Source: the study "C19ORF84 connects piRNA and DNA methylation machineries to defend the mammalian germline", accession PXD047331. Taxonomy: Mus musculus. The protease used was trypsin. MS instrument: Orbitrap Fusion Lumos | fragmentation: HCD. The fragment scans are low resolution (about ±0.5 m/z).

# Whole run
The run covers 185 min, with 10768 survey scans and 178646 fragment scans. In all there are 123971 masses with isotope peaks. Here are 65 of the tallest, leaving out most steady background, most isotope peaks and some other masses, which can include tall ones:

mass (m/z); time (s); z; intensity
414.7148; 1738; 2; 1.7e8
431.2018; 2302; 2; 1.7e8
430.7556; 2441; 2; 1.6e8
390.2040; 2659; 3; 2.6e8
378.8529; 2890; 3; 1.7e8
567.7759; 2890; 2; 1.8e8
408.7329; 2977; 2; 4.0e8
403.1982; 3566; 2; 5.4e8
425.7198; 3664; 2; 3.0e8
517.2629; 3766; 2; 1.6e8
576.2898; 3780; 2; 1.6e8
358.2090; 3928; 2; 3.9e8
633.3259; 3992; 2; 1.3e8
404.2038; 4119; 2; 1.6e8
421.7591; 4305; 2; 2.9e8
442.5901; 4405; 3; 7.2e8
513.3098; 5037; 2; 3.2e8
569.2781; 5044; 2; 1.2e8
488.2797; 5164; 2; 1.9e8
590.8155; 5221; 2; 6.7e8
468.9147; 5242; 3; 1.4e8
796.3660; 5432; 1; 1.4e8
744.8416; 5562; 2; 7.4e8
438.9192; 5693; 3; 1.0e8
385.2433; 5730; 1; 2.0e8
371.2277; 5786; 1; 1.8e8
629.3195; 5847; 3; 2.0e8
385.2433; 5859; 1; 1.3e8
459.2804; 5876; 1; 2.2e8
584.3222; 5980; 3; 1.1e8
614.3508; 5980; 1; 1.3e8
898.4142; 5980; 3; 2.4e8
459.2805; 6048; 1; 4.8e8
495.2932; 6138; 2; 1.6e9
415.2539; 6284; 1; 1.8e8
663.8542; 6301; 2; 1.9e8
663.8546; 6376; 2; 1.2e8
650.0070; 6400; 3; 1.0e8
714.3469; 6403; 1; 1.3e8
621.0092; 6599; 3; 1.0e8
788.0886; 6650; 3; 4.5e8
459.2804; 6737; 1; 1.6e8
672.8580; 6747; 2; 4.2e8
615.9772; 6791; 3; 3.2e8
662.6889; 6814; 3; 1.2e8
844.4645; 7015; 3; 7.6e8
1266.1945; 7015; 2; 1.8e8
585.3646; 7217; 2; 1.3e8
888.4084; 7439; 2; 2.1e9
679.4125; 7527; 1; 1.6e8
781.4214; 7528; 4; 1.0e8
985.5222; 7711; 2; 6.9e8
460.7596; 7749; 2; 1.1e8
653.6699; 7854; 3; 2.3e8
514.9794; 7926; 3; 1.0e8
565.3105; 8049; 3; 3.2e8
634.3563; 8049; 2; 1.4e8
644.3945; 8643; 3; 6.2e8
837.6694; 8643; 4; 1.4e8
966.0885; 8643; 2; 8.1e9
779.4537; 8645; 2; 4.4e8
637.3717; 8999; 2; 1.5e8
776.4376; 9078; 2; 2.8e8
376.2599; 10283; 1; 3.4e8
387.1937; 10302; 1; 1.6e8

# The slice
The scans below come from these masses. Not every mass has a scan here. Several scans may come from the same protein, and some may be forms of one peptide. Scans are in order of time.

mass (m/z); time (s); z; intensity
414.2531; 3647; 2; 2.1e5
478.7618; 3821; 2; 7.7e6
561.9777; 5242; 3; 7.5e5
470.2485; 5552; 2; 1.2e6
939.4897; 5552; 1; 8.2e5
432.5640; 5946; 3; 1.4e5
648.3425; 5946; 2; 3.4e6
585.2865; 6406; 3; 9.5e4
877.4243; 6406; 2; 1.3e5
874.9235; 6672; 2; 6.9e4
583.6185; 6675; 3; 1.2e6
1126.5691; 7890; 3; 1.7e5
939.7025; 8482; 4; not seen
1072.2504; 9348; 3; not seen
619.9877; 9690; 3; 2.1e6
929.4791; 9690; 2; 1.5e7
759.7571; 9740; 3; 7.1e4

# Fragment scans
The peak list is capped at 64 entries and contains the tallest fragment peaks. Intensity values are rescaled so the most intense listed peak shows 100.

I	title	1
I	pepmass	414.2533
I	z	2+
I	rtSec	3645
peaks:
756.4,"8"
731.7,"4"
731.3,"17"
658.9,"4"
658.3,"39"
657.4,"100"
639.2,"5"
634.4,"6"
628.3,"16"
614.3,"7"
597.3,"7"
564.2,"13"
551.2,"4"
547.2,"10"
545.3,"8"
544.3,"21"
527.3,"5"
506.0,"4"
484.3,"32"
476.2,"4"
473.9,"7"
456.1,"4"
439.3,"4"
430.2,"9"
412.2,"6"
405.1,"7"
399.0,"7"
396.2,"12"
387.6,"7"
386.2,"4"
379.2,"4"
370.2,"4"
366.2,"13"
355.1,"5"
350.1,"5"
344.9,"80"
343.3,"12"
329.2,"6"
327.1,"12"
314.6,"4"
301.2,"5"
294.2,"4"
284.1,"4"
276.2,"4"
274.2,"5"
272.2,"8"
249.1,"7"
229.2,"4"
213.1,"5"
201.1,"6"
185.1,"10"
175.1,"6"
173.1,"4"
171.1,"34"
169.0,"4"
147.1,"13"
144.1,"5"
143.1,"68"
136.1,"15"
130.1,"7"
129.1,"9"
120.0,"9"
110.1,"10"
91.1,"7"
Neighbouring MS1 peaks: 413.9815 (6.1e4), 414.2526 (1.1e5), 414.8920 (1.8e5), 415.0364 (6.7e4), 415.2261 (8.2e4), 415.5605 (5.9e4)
Peak annotations: {"129.1": "y1-H2O", "143.1": "a2", "147.1": "y1", "171.1": "b2", "229.2": "y2-NH3", "284.1": "b3", "329.2": "y6 2+", "343.3": "y3", "412.2": "y4-H2O", "430.2": "y4", "527.3": "y5-NH3", "544.3": "y5", "545.3": "y5 isotope", "564.2": "b6-H2O", "657.4": "y6", "658.3": "y6 isotope", "756.4": "y7"}
Peptide call: AVLNSPVK (prob. 90%)

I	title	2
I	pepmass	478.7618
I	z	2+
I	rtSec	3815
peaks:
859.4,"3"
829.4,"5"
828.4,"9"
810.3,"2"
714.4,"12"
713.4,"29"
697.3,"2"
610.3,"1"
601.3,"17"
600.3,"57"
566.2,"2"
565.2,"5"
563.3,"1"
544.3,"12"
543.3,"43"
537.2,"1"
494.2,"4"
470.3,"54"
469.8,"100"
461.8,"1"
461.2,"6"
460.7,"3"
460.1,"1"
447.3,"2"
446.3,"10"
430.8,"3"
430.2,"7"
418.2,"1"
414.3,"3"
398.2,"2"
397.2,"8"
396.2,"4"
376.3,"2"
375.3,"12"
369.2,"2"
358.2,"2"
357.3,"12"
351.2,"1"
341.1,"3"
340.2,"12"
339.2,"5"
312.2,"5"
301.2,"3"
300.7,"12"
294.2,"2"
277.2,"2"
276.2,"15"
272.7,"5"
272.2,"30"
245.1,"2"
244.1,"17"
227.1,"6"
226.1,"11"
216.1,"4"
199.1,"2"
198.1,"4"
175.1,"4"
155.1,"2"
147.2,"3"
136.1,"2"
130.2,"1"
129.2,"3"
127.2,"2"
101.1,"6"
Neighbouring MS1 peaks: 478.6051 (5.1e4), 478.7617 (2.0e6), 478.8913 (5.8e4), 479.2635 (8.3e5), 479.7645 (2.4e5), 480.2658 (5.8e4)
Peak annotations: {"101.1": "a1", "175.1": "y1", "216.1": "a2", "226.1": "b2-H2O", "244.1": "b2", "272.2": "y5 2+", "276.2": "y2", "300.7": "y6 2+", "339.2": "b3-H2O", "340.2": "b3-NH3", "357.3": "b3 or y3-H2O", "375.3": "y3", "376.3": "y3 isotope", "396.2": "b4-H2O", "397.2": "b4-NH3", "398.2": "b4-NH3 isotope", "414.3": "b4", "446.3": "y4", "447.3": "y4 isotope", "469.8": "p-H2O 2+", "494.2": "b5-NH3", "543.3": "y5", "544.3": "y5 isotope", "565.2": "b6-NH3", "566.2": "b6-NH3 isotope", "600.3": "y6", "601.3": "y6 isotope", "713.4": "y7", "714.4": "y7 isotope", "828.4": "y8", "829.4": "y8 isotope"}
Peptide call: QDLGPAVTR (prob. 99%)

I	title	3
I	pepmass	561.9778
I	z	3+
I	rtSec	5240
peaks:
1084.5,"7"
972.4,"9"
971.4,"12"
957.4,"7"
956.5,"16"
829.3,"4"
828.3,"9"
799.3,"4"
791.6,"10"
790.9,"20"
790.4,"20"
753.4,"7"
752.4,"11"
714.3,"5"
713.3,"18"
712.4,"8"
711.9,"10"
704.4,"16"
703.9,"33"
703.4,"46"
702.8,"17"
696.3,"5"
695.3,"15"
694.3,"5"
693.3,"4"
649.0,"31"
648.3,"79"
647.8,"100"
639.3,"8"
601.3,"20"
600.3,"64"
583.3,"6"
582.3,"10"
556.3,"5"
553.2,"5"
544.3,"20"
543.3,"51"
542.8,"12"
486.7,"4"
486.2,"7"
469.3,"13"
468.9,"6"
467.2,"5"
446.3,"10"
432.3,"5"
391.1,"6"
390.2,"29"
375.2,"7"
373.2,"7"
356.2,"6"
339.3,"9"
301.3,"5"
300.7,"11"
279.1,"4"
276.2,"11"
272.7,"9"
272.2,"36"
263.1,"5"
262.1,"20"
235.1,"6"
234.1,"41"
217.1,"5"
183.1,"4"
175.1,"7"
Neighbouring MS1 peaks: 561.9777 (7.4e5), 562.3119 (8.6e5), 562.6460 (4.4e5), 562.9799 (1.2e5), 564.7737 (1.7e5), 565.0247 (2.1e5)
Against scan 2, the neutral mass is about 727.40 Da heavier. The peaks in common include scan 2's y1, y2, y3, y4, y5, y5 2+ and y8. Shifted by that mass: that scan's b2 to 971.4 (b8 here).
Peak annotations: {"175.1": "y1", "234.1": "a2", "262.1": "b2", "272.2": "y5 2+", "276.2": "y2", "300.7": "y6 2+ or b5 2+", "373.2": "b3-NH3", "375.2": "y3", "390.2": "b3", "391.1": "b3 isotope", "446.3": "y4", "486.2": "b8 2+", "542.8": "y10 2+ or b9 2+", "543.3": "y5", "544.3": "y5 isotope", "582.3": "b5-H2O or y6-H2O", "600.3": "y6 or b5", "639.3": "y12-NH3 2+ or y12-H2O 2+", "647.8": "y12 2+", "702.8": "y13-H2O 2+", "711.9": "y13 2+", "828.3": "y8", "829.3": "y8 isotope", "956.5": "y9", "957.4": "y9 isotope", "971.4": "b8", "972.4": "b8 isotope"}
Peptide call: NFQPLKQDLGPAVTR (prob. 99%)

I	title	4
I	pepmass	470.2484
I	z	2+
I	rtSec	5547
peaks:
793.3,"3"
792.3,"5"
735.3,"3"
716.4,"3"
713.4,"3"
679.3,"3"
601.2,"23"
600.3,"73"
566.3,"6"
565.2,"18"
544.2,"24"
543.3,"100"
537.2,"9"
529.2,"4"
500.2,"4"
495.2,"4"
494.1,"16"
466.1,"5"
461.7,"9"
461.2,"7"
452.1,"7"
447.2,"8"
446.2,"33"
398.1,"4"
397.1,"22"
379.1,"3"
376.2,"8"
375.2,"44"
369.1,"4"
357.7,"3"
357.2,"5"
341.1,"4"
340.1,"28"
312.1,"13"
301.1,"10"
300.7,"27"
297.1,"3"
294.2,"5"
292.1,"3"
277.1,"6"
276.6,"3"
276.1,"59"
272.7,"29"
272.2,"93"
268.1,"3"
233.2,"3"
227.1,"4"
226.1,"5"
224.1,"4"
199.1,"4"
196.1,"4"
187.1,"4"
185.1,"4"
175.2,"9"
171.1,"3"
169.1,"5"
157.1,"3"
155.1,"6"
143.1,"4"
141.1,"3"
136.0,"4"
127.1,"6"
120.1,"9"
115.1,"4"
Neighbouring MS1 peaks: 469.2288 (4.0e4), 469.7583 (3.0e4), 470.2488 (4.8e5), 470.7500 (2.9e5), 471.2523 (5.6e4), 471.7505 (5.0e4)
Compared with scan 2, the neutral mass is about 17.03 Da lighter. Recurring here: that scan's y2, y3, y4, y5, y5 2+, y6, y6 2+ and y7. Moved by the same mass: scan 2's b4 to 397.1.
Peak annotations: {"157.1": "y1-H2O", "175.2": "y1", "199.1": "a2", "272.2": "y5 2+", "276.1": "y2", "300.7": "y6 2+", "312.1": "a3", "340.1": "b3", "375.2": "y3", "376.2": "y3 isotope", "379.1": "b4-H2O", "397.1": "b4", "398.1": "b4 isotope", "446.2": "y4", "447.2": "y4 isotope", "494.1": "b5", "495.2": "b5 isotope", "537.2": "a6", "543.3": "y5", "544.2": "y5 isotope", "565.2": "b6", "566.3": "b6 isotope", "600.3": "y6", "601.2": "y6 isotope", "713.4": "y7"}
Peptide call: [-17.0265]-QDLGPAVTR (prob. 99%)

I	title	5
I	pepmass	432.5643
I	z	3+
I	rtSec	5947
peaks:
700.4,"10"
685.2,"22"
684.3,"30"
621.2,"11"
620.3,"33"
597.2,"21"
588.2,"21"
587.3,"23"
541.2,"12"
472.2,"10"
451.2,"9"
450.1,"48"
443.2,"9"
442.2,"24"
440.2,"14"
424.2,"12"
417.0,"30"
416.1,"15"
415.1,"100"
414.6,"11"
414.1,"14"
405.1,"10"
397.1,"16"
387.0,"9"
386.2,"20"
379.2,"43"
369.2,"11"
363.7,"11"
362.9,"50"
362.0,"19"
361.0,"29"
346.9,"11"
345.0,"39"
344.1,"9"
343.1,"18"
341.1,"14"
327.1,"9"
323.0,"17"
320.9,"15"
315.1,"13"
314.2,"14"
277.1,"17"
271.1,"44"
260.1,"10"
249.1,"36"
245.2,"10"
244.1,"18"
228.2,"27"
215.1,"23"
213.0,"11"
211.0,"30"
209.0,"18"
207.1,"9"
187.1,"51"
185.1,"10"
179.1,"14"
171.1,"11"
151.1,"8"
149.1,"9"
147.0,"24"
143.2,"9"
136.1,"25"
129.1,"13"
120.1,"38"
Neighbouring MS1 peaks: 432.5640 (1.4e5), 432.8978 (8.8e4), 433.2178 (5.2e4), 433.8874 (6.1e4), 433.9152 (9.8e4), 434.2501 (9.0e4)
Peak annotations: {"120.1": "immonium F", "187.1": "a2", "215.1": "b2", "314.2": "b3", "379.2": "y3", "424.2": "b4-H2O or b8 2+", "442.2": "b4", "443.2": "b4 isotope", "450.1": "y4", "451.2": "y4 isotope", "541.2": "y10 2+ or b5", "597.2": "y5", "684.3": "y6"}
Peptide call: TLVQVASFAM[+15.9949]GR (prob. 99%)

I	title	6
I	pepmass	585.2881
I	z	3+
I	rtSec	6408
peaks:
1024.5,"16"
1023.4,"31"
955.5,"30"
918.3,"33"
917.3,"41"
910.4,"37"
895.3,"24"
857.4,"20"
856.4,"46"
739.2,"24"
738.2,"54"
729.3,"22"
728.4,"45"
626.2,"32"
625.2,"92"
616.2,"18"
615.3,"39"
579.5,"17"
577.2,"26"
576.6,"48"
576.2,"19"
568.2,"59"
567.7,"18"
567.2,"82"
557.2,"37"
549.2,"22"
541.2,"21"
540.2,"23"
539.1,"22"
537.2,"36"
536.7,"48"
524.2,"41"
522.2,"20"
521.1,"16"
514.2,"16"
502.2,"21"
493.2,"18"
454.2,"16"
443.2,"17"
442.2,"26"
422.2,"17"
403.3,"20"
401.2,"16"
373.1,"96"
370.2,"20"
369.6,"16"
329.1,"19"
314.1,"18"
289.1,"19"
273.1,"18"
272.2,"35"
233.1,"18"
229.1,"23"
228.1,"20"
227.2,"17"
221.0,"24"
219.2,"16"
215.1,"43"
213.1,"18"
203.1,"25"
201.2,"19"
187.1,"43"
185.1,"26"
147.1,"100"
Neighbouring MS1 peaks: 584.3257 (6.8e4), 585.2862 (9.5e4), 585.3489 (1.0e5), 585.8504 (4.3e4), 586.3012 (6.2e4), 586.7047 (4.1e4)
Peak annotations: {"185.1": "b2", "314.1": "b3", "369.6": "y6 2+", "442.2": "b4", "524.2": "y4", "579.5": "p-H2O 3+", "625.2": "y5", "626.2": "y5 isotope", "738.2": "y6", "739.2": "y6 isotope", "917.3": "b9", "1023.4": "y9", "1024.5": "y9 isotope"}
Peptide call: LAEQFAAGEVLTDM[+15.9949]SR (prob. 90%)

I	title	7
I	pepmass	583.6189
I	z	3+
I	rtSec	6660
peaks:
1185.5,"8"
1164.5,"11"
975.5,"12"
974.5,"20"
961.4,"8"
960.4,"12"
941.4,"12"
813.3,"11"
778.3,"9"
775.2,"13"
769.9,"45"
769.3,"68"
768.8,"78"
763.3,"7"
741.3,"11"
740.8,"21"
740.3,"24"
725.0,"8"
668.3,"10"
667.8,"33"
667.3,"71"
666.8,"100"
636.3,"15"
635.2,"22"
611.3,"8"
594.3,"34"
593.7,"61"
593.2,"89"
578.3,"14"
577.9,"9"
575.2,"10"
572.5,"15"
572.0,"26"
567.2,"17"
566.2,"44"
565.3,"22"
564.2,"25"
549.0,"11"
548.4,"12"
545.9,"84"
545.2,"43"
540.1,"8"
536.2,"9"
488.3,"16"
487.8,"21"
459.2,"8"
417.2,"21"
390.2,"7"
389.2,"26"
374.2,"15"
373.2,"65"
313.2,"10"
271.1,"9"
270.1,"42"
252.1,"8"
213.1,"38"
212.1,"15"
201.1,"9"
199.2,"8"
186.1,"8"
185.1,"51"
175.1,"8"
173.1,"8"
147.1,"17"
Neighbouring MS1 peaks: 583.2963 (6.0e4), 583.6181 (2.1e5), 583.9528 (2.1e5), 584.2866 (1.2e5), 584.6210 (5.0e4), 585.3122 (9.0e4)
Peak annotations: {"175.1": "y1", "185.1": "a2", "213.1": "b2", "252.1": "b3-H2O", "270.1": "b3", "373.2": "y3", "374.2": "y3 isotope", "389.2": "a4", "417.2": "b4", "487.8": "y8 2+", "488.3": "y4", "545.2": "y9 2+ or y14 3+", "564.2": "b5", "577.9": "p-H2O 3+", "593.2": "y10 2+", "635.2": "y5", "666.8": "y11 2+", "740.3": "y12 2+", "763.3": "y6", "768.8": "y13 2+", "775.2": "b7", "974.5": "y8", "975.5": "y8 isotope", "1185.5": "y10"}
Peptide call: DPGFFPNPNKFDPTR (prob. 99%)

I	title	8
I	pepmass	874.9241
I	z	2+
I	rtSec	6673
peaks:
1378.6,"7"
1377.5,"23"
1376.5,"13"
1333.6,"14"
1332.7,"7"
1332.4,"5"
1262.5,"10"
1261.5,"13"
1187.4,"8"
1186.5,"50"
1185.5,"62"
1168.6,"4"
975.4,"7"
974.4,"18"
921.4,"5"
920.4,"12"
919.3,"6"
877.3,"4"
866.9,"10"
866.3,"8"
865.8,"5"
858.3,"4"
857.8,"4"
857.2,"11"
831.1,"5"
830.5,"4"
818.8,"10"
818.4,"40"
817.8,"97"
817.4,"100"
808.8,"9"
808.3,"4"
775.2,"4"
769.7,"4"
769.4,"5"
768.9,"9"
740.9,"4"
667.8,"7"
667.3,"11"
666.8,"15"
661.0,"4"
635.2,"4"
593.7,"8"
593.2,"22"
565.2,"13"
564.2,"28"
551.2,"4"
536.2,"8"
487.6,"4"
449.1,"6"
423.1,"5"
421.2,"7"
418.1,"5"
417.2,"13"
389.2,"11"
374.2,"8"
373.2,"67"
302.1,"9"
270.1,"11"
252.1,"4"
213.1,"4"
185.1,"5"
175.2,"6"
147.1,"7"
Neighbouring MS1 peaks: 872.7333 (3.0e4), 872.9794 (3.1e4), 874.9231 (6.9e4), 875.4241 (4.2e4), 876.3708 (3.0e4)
The same neutral mass as scan 7, at another charge and at about the same time. The peaks in common include scan 7's y1, y3, y5, y8, y10, y10 2+, y11 2+ and y13 2+.
Peak annotations: {"175.2": "y1", "185.1": "a2", "213.1": "b2", "252.1": "b3-H2O", "270.1": "b3", "373.2": "y3", "374.2": "y3 isotope", "389.2": "a4", "417.2": "b4", "418.1": "b4 isotope", "536.2": "a5", "564.2": "b5", "565.2": "b5 isotope", "593.2": "y10 2+", "635.2": "y5", "666.8": "y11 2+", "768.9": "y13 2+", "775.2": "b7", "817.4": "y14 2+", "865.8": "p-H2O 2+", "877.3": "y7", "974.4": "y8", "975.4": "y8 isotope", "1168.6": "y10-NH3", "1185.5": "y10", "1186.5": "y10 isotope", "1261.5": "b11", "1262.5": "b11 isotope", "1332.7": "y11", "1376.5": "b12"}
Peptide call: DPGFFPNPNKFDPTR (prob. 99%)

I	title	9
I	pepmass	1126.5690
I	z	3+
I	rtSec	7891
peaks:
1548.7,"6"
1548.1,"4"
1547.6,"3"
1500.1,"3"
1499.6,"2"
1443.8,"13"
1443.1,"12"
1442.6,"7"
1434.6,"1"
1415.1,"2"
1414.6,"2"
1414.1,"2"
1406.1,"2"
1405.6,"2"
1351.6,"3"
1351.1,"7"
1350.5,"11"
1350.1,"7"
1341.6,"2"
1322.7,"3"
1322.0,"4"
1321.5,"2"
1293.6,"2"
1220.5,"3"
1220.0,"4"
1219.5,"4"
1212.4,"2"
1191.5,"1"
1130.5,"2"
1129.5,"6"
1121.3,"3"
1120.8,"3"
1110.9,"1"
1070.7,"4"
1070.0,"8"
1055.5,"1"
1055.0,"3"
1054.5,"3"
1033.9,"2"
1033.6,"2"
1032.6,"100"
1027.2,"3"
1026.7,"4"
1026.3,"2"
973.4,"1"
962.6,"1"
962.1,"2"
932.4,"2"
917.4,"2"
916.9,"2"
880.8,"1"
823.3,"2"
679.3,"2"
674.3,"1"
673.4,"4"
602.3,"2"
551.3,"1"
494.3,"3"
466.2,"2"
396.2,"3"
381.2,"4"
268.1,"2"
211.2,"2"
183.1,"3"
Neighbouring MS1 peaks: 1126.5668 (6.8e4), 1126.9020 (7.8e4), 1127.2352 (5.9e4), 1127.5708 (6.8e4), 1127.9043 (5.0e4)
Peak annotations: {"381.2": "b4", "494.3": "b5", "602.3": "y5", "673.4": "y6", "674.3": "y6 isotope", "679.3": "b7", "1032.6": "y30 3+", "1054.5": "y20 2+", "1070.0": "y31 3+", "1120.8": "p-H2O 3+", "1219.5": "y23 2+", "1322.0": "y25 2+", "1350.5": "y26 2+", "1443.1": "y28 2+", "1499.6": "y29 2+", "1548.1": "y30 2+"}
Peptide call: LGLPIGQGGFGC[+57.0215]IYLADTNSSKPVGSDAPC[+57.0215]VVK (prob. 99%)

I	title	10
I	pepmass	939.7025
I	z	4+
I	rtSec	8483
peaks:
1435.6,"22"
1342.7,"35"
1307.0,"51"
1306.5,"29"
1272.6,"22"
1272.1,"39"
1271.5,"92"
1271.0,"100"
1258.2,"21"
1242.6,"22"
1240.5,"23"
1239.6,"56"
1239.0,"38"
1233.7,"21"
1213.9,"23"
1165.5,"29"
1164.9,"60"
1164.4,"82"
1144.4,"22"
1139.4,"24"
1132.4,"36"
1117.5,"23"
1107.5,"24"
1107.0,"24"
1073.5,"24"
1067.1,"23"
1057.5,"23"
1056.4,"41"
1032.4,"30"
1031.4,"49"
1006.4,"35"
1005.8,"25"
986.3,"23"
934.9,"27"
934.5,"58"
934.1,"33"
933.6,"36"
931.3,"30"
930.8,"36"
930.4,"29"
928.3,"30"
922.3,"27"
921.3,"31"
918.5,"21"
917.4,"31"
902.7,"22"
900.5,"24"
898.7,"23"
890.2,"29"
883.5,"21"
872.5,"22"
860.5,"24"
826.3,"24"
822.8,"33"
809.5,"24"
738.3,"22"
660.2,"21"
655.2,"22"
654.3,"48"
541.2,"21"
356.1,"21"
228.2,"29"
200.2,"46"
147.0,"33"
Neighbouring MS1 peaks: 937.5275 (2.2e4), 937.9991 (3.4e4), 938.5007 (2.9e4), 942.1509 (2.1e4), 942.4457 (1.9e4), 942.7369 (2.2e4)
Peak annotations: {"147.0": "y1", "200.2": "a2", "228.2": "b2", "356.1": "b3", "541.2": "b5", "654.3": "b6", "655.2": "b6 isotope", "738.3": "b7-NH3 or y18 3+", "822.8": "b16 2+", "917.4": "b18 2+", "1006.4": "y16 2+", "1031.4": "b9", "1032.4": "b9 isotope", "1056.4": "y17 2+", "1107.0": "y18 2+", "1144.4": "b10", "1164.4": "y19 2+", "1213.9": "y20 2+", "1233.7": "y21-H2O 2+", "1242.6": "y21 2+", "1271.0": "y22 2+", "1307.0": "y23 2+"}
Peptide call: NIQANITEM[+15.9949]LAGGVDTTSMTLQWNLYEM[+31.9898]AHNLK (prob. 20%) / NIQANITEM[+15.9949]LAGGVDTTSM[+31.9898]TLQWNLYEMAHNLK (prob. 10%) / NIQANITEM[+15.9949]LAGGVDTTSMTLQW[+31.9898]NLYEMAHNLK (prob. 5%)
These differ only in where the modification sits.

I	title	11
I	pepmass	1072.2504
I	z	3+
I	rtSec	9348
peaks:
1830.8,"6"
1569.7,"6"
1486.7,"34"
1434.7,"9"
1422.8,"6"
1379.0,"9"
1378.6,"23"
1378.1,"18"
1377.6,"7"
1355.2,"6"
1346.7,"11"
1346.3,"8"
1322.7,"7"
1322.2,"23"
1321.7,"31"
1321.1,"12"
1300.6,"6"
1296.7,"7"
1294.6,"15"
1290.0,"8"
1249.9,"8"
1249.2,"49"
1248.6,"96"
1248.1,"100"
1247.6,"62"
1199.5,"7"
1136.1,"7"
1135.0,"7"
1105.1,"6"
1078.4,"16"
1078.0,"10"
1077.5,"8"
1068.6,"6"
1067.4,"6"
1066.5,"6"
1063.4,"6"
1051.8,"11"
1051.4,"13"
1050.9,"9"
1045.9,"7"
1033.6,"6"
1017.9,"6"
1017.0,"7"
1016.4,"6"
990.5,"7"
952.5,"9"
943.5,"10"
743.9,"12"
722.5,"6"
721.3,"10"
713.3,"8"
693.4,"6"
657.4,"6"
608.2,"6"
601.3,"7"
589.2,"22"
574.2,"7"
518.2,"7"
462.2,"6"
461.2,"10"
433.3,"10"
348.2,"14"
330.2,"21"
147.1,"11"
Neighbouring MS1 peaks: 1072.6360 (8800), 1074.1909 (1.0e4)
Peak annotations: {"330.2": "b3-H2O", "348.2": "b3", "433.3": "a4", "461.2": "b4", "574.2": "b5", "713.3": "y7", "721.3": "b6", "722.5": "b6 isotope", "1078.0": "y19 2+", "1135.0": "y20 2+", "1199.5": "y21 2+", "1248.1": "y22 2+", "1294.6": "y12", "1321.7": "y23 2+", "1378.1": "y24 2+", "1422.8": "y13", "1434.7": "y25 2+", "1569.7": "y14", "1830.8": "y16"}
Peptide call: FSLILM[+15.9949]PENPILFNFQPLKQDLGPAVTR (prob. 90%)

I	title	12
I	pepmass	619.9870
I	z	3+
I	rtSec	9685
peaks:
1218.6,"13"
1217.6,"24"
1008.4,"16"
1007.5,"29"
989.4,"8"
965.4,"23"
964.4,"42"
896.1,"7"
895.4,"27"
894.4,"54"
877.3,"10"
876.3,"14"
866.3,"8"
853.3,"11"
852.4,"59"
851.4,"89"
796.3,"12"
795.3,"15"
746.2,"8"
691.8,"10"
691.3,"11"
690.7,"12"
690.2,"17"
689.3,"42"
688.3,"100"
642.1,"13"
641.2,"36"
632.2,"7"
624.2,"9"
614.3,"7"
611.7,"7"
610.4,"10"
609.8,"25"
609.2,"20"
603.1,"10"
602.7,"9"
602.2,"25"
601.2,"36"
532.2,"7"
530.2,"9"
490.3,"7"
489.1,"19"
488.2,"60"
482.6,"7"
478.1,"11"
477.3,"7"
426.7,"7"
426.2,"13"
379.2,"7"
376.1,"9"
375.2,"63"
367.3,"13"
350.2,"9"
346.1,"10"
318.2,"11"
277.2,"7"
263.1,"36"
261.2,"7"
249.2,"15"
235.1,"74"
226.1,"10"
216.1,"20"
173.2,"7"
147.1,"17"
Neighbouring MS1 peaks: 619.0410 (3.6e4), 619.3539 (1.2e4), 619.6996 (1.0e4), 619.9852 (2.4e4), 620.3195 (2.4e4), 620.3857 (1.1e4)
Peak annotations: {"147.1": "y1", "235.1": "a2", "261.2": "y2", "263.1": "b2", "318.2": "y3", "350.2": "b3", "375.2": "y4", "376.1": "y4 isotope", "426.2": "y8 2+", "478.1": "b4", "482.6": "y9 2+", "488.2": "y5", "489.1": "y5 isotope", "532.2": "y10 2+", "601.2": "y6", "609.8": "y12 2+", "624.2": "b5-NH3", "641.2": "b5", "642.1": "b5 isotope", "688.3": "y7", "689.3": "y7 isotope", "690.7": "y13 2+", "795.3": "b7", "851.4": "y8", "852.4": "y8 isotope", "876.3": "b8-H2O", "877.3": "b8-H2O isotope", "894.4": "b8", "895.4": "b8 isotope", "964.4": "y9", "965.4": "y9 isotope", "989.4": "b9-H2O", "1007.5": "b9", "1008.4": "b9 isotope", "1217.6": "y12", "1218.6": "y12 isotope"}
Peptide call: DFSQYPGVLYSLLGGNK (prob. 99%)

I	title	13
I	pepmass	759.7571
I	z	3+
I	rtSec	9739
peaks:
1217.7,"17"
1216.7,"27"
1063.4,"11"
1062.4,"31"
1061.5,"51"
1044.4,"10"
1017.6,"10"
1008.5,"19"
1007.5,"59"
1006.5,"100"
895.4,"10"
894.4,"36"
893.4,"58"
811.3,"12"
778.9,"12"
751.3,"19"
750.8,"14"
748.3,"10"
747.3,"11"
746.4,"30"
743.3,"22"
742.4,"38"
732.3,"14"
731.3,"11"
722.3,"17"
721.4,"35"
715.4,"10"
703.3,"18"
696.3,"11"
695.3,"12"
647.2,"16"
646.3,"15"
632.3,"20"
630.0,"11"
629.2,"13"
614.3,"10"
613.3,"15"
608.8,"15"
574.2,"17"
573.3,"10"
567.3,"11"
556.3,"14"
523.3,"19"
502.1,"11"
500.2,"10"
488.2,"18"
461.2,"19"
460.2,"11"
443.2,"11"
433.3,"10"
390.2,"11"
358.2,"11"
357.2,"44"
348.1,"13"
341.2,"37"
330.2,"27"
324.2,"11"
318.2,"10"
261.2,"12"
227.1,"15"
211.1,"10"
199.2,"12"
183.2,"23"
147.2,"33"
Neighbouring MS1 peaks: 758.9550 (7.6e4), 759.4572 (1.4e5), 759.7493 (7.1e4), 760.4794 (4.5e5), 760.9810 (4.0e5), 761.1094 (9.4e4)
Compared with scan 11, the neutral mass is about 937.48 Da lighter. Recurring here: that scan's b3, b4, b5 and b6. Shifted by that mass, divided by the ion's charge: scan 11's y12 to 357.2 (y3 here), y14 to 632.3 (y5 here), y16 to 893.4 (y7 here), y19 2+ to 608.8 (y10 2+ here), y22 2+ to 778.9 (y13 2+ here).
Peak annotations: {"147.2": "y1", "330.2": "b3-H2O", "348.1": "b3", "357.2": "y3", "358.2": "y3 isotope", "433.3": "a4", "443.2": "b4-H2O", "461.2": "b4", "556.3": "b5-H2O", "574.2": "b5", "608.8": "y10 2+", "632.3": "y5", "703.3": "b6-H2O", "721.4": "b6", "722.3": "b6 isotope", "746.4": "y6", "747.3": "y6 isotope", "778.9": "y13 2+", "893.4": "y7", "894.4": "y7 isotope", "1006.5": "y8", "1007.5": "y8 isotope", "1061.5": "b9", "1062.4": "b9 isotope", "1216.7": "y10", "1217.7": "y10 isotope"}
Peptide call: FSLILM[+15.9949]PENPILFNFQPLK (prob. 90%)

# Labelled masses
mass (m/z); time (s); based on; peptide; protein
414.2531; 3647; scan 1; AVLNSPVK; Sec24c
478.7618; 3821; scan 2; QDLGPAVTR; Cyp11a1
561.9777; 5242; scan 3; NFQPLKQDLGPAVTR; Cyp11a1
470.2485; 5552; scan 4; [-17.0265]-QDLGPAVTR; Cyp11a1
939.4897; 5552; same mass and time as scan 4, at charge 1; [-17.0265]-QDLGPAVTR; Cyp11a1
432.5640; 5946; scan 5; TLVQVASFAM[+15.9949]GR; Cyp11a1
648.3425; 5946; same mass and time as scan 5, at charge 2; TLVQVASFAM[+15.9949]GR; Cyp11a1
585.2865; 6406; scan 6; LAEQFAAGEVLTDM[+15.9949]SR; Vrk1
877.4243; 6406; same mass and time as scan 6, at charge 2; LAEQFAAGEVLTDM[+15.9949]SR; Vrk1
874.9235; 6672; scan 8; DPGFFPNPNKFDPTR; Cyp11a1
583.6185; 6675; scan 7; DPGFFPNPNKFDPTR; Cyp11a1
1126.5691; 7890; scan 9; LGLPIGQGGFGC[+57.0215]IYLADTNSSKPVGSDAPC[+57.0215]VVK; Vrk1
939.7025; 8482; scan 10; NIQANITEM[+15.9949]LAGGVDTTSMTLQWNLYEM[+31.9898]AHNLK (only a guess); Cyp11a1, if the peptide is right
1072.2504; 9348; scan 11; FSLILM[+15.9949]PENPILFNFQPLKQDLGPAVTR; Cyp11a1
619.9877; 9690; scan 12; DFSQYPGVLYSLLGGNK; Cyp11a1
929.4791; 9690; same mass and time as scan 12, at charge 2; DFSQYPGVLYSLLGGNK; Cyp11a1
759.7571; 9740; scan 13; FSLILM[+15.9949]PENPILFNFQPLK; Cyp11a1

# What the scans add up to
- Scans 2, 3, 4, 5, 7, 8, 11, 12 and 13: 7 peptides of Cholesterol side-chain cleavage enzyme, mitochondrial (Cyp11a1, Q9QZ82). These scans cover residues 290-306, 409-435 and 493-520 of its 526 residues. Scan 10 may belong here too.
- Scans 6 and 9: 2 peptides of Serine/threonine-protein kinase VRK1 (Vrk1, Q80X41). These scans cover residues 19-34 and 39-71 of its 440 residues.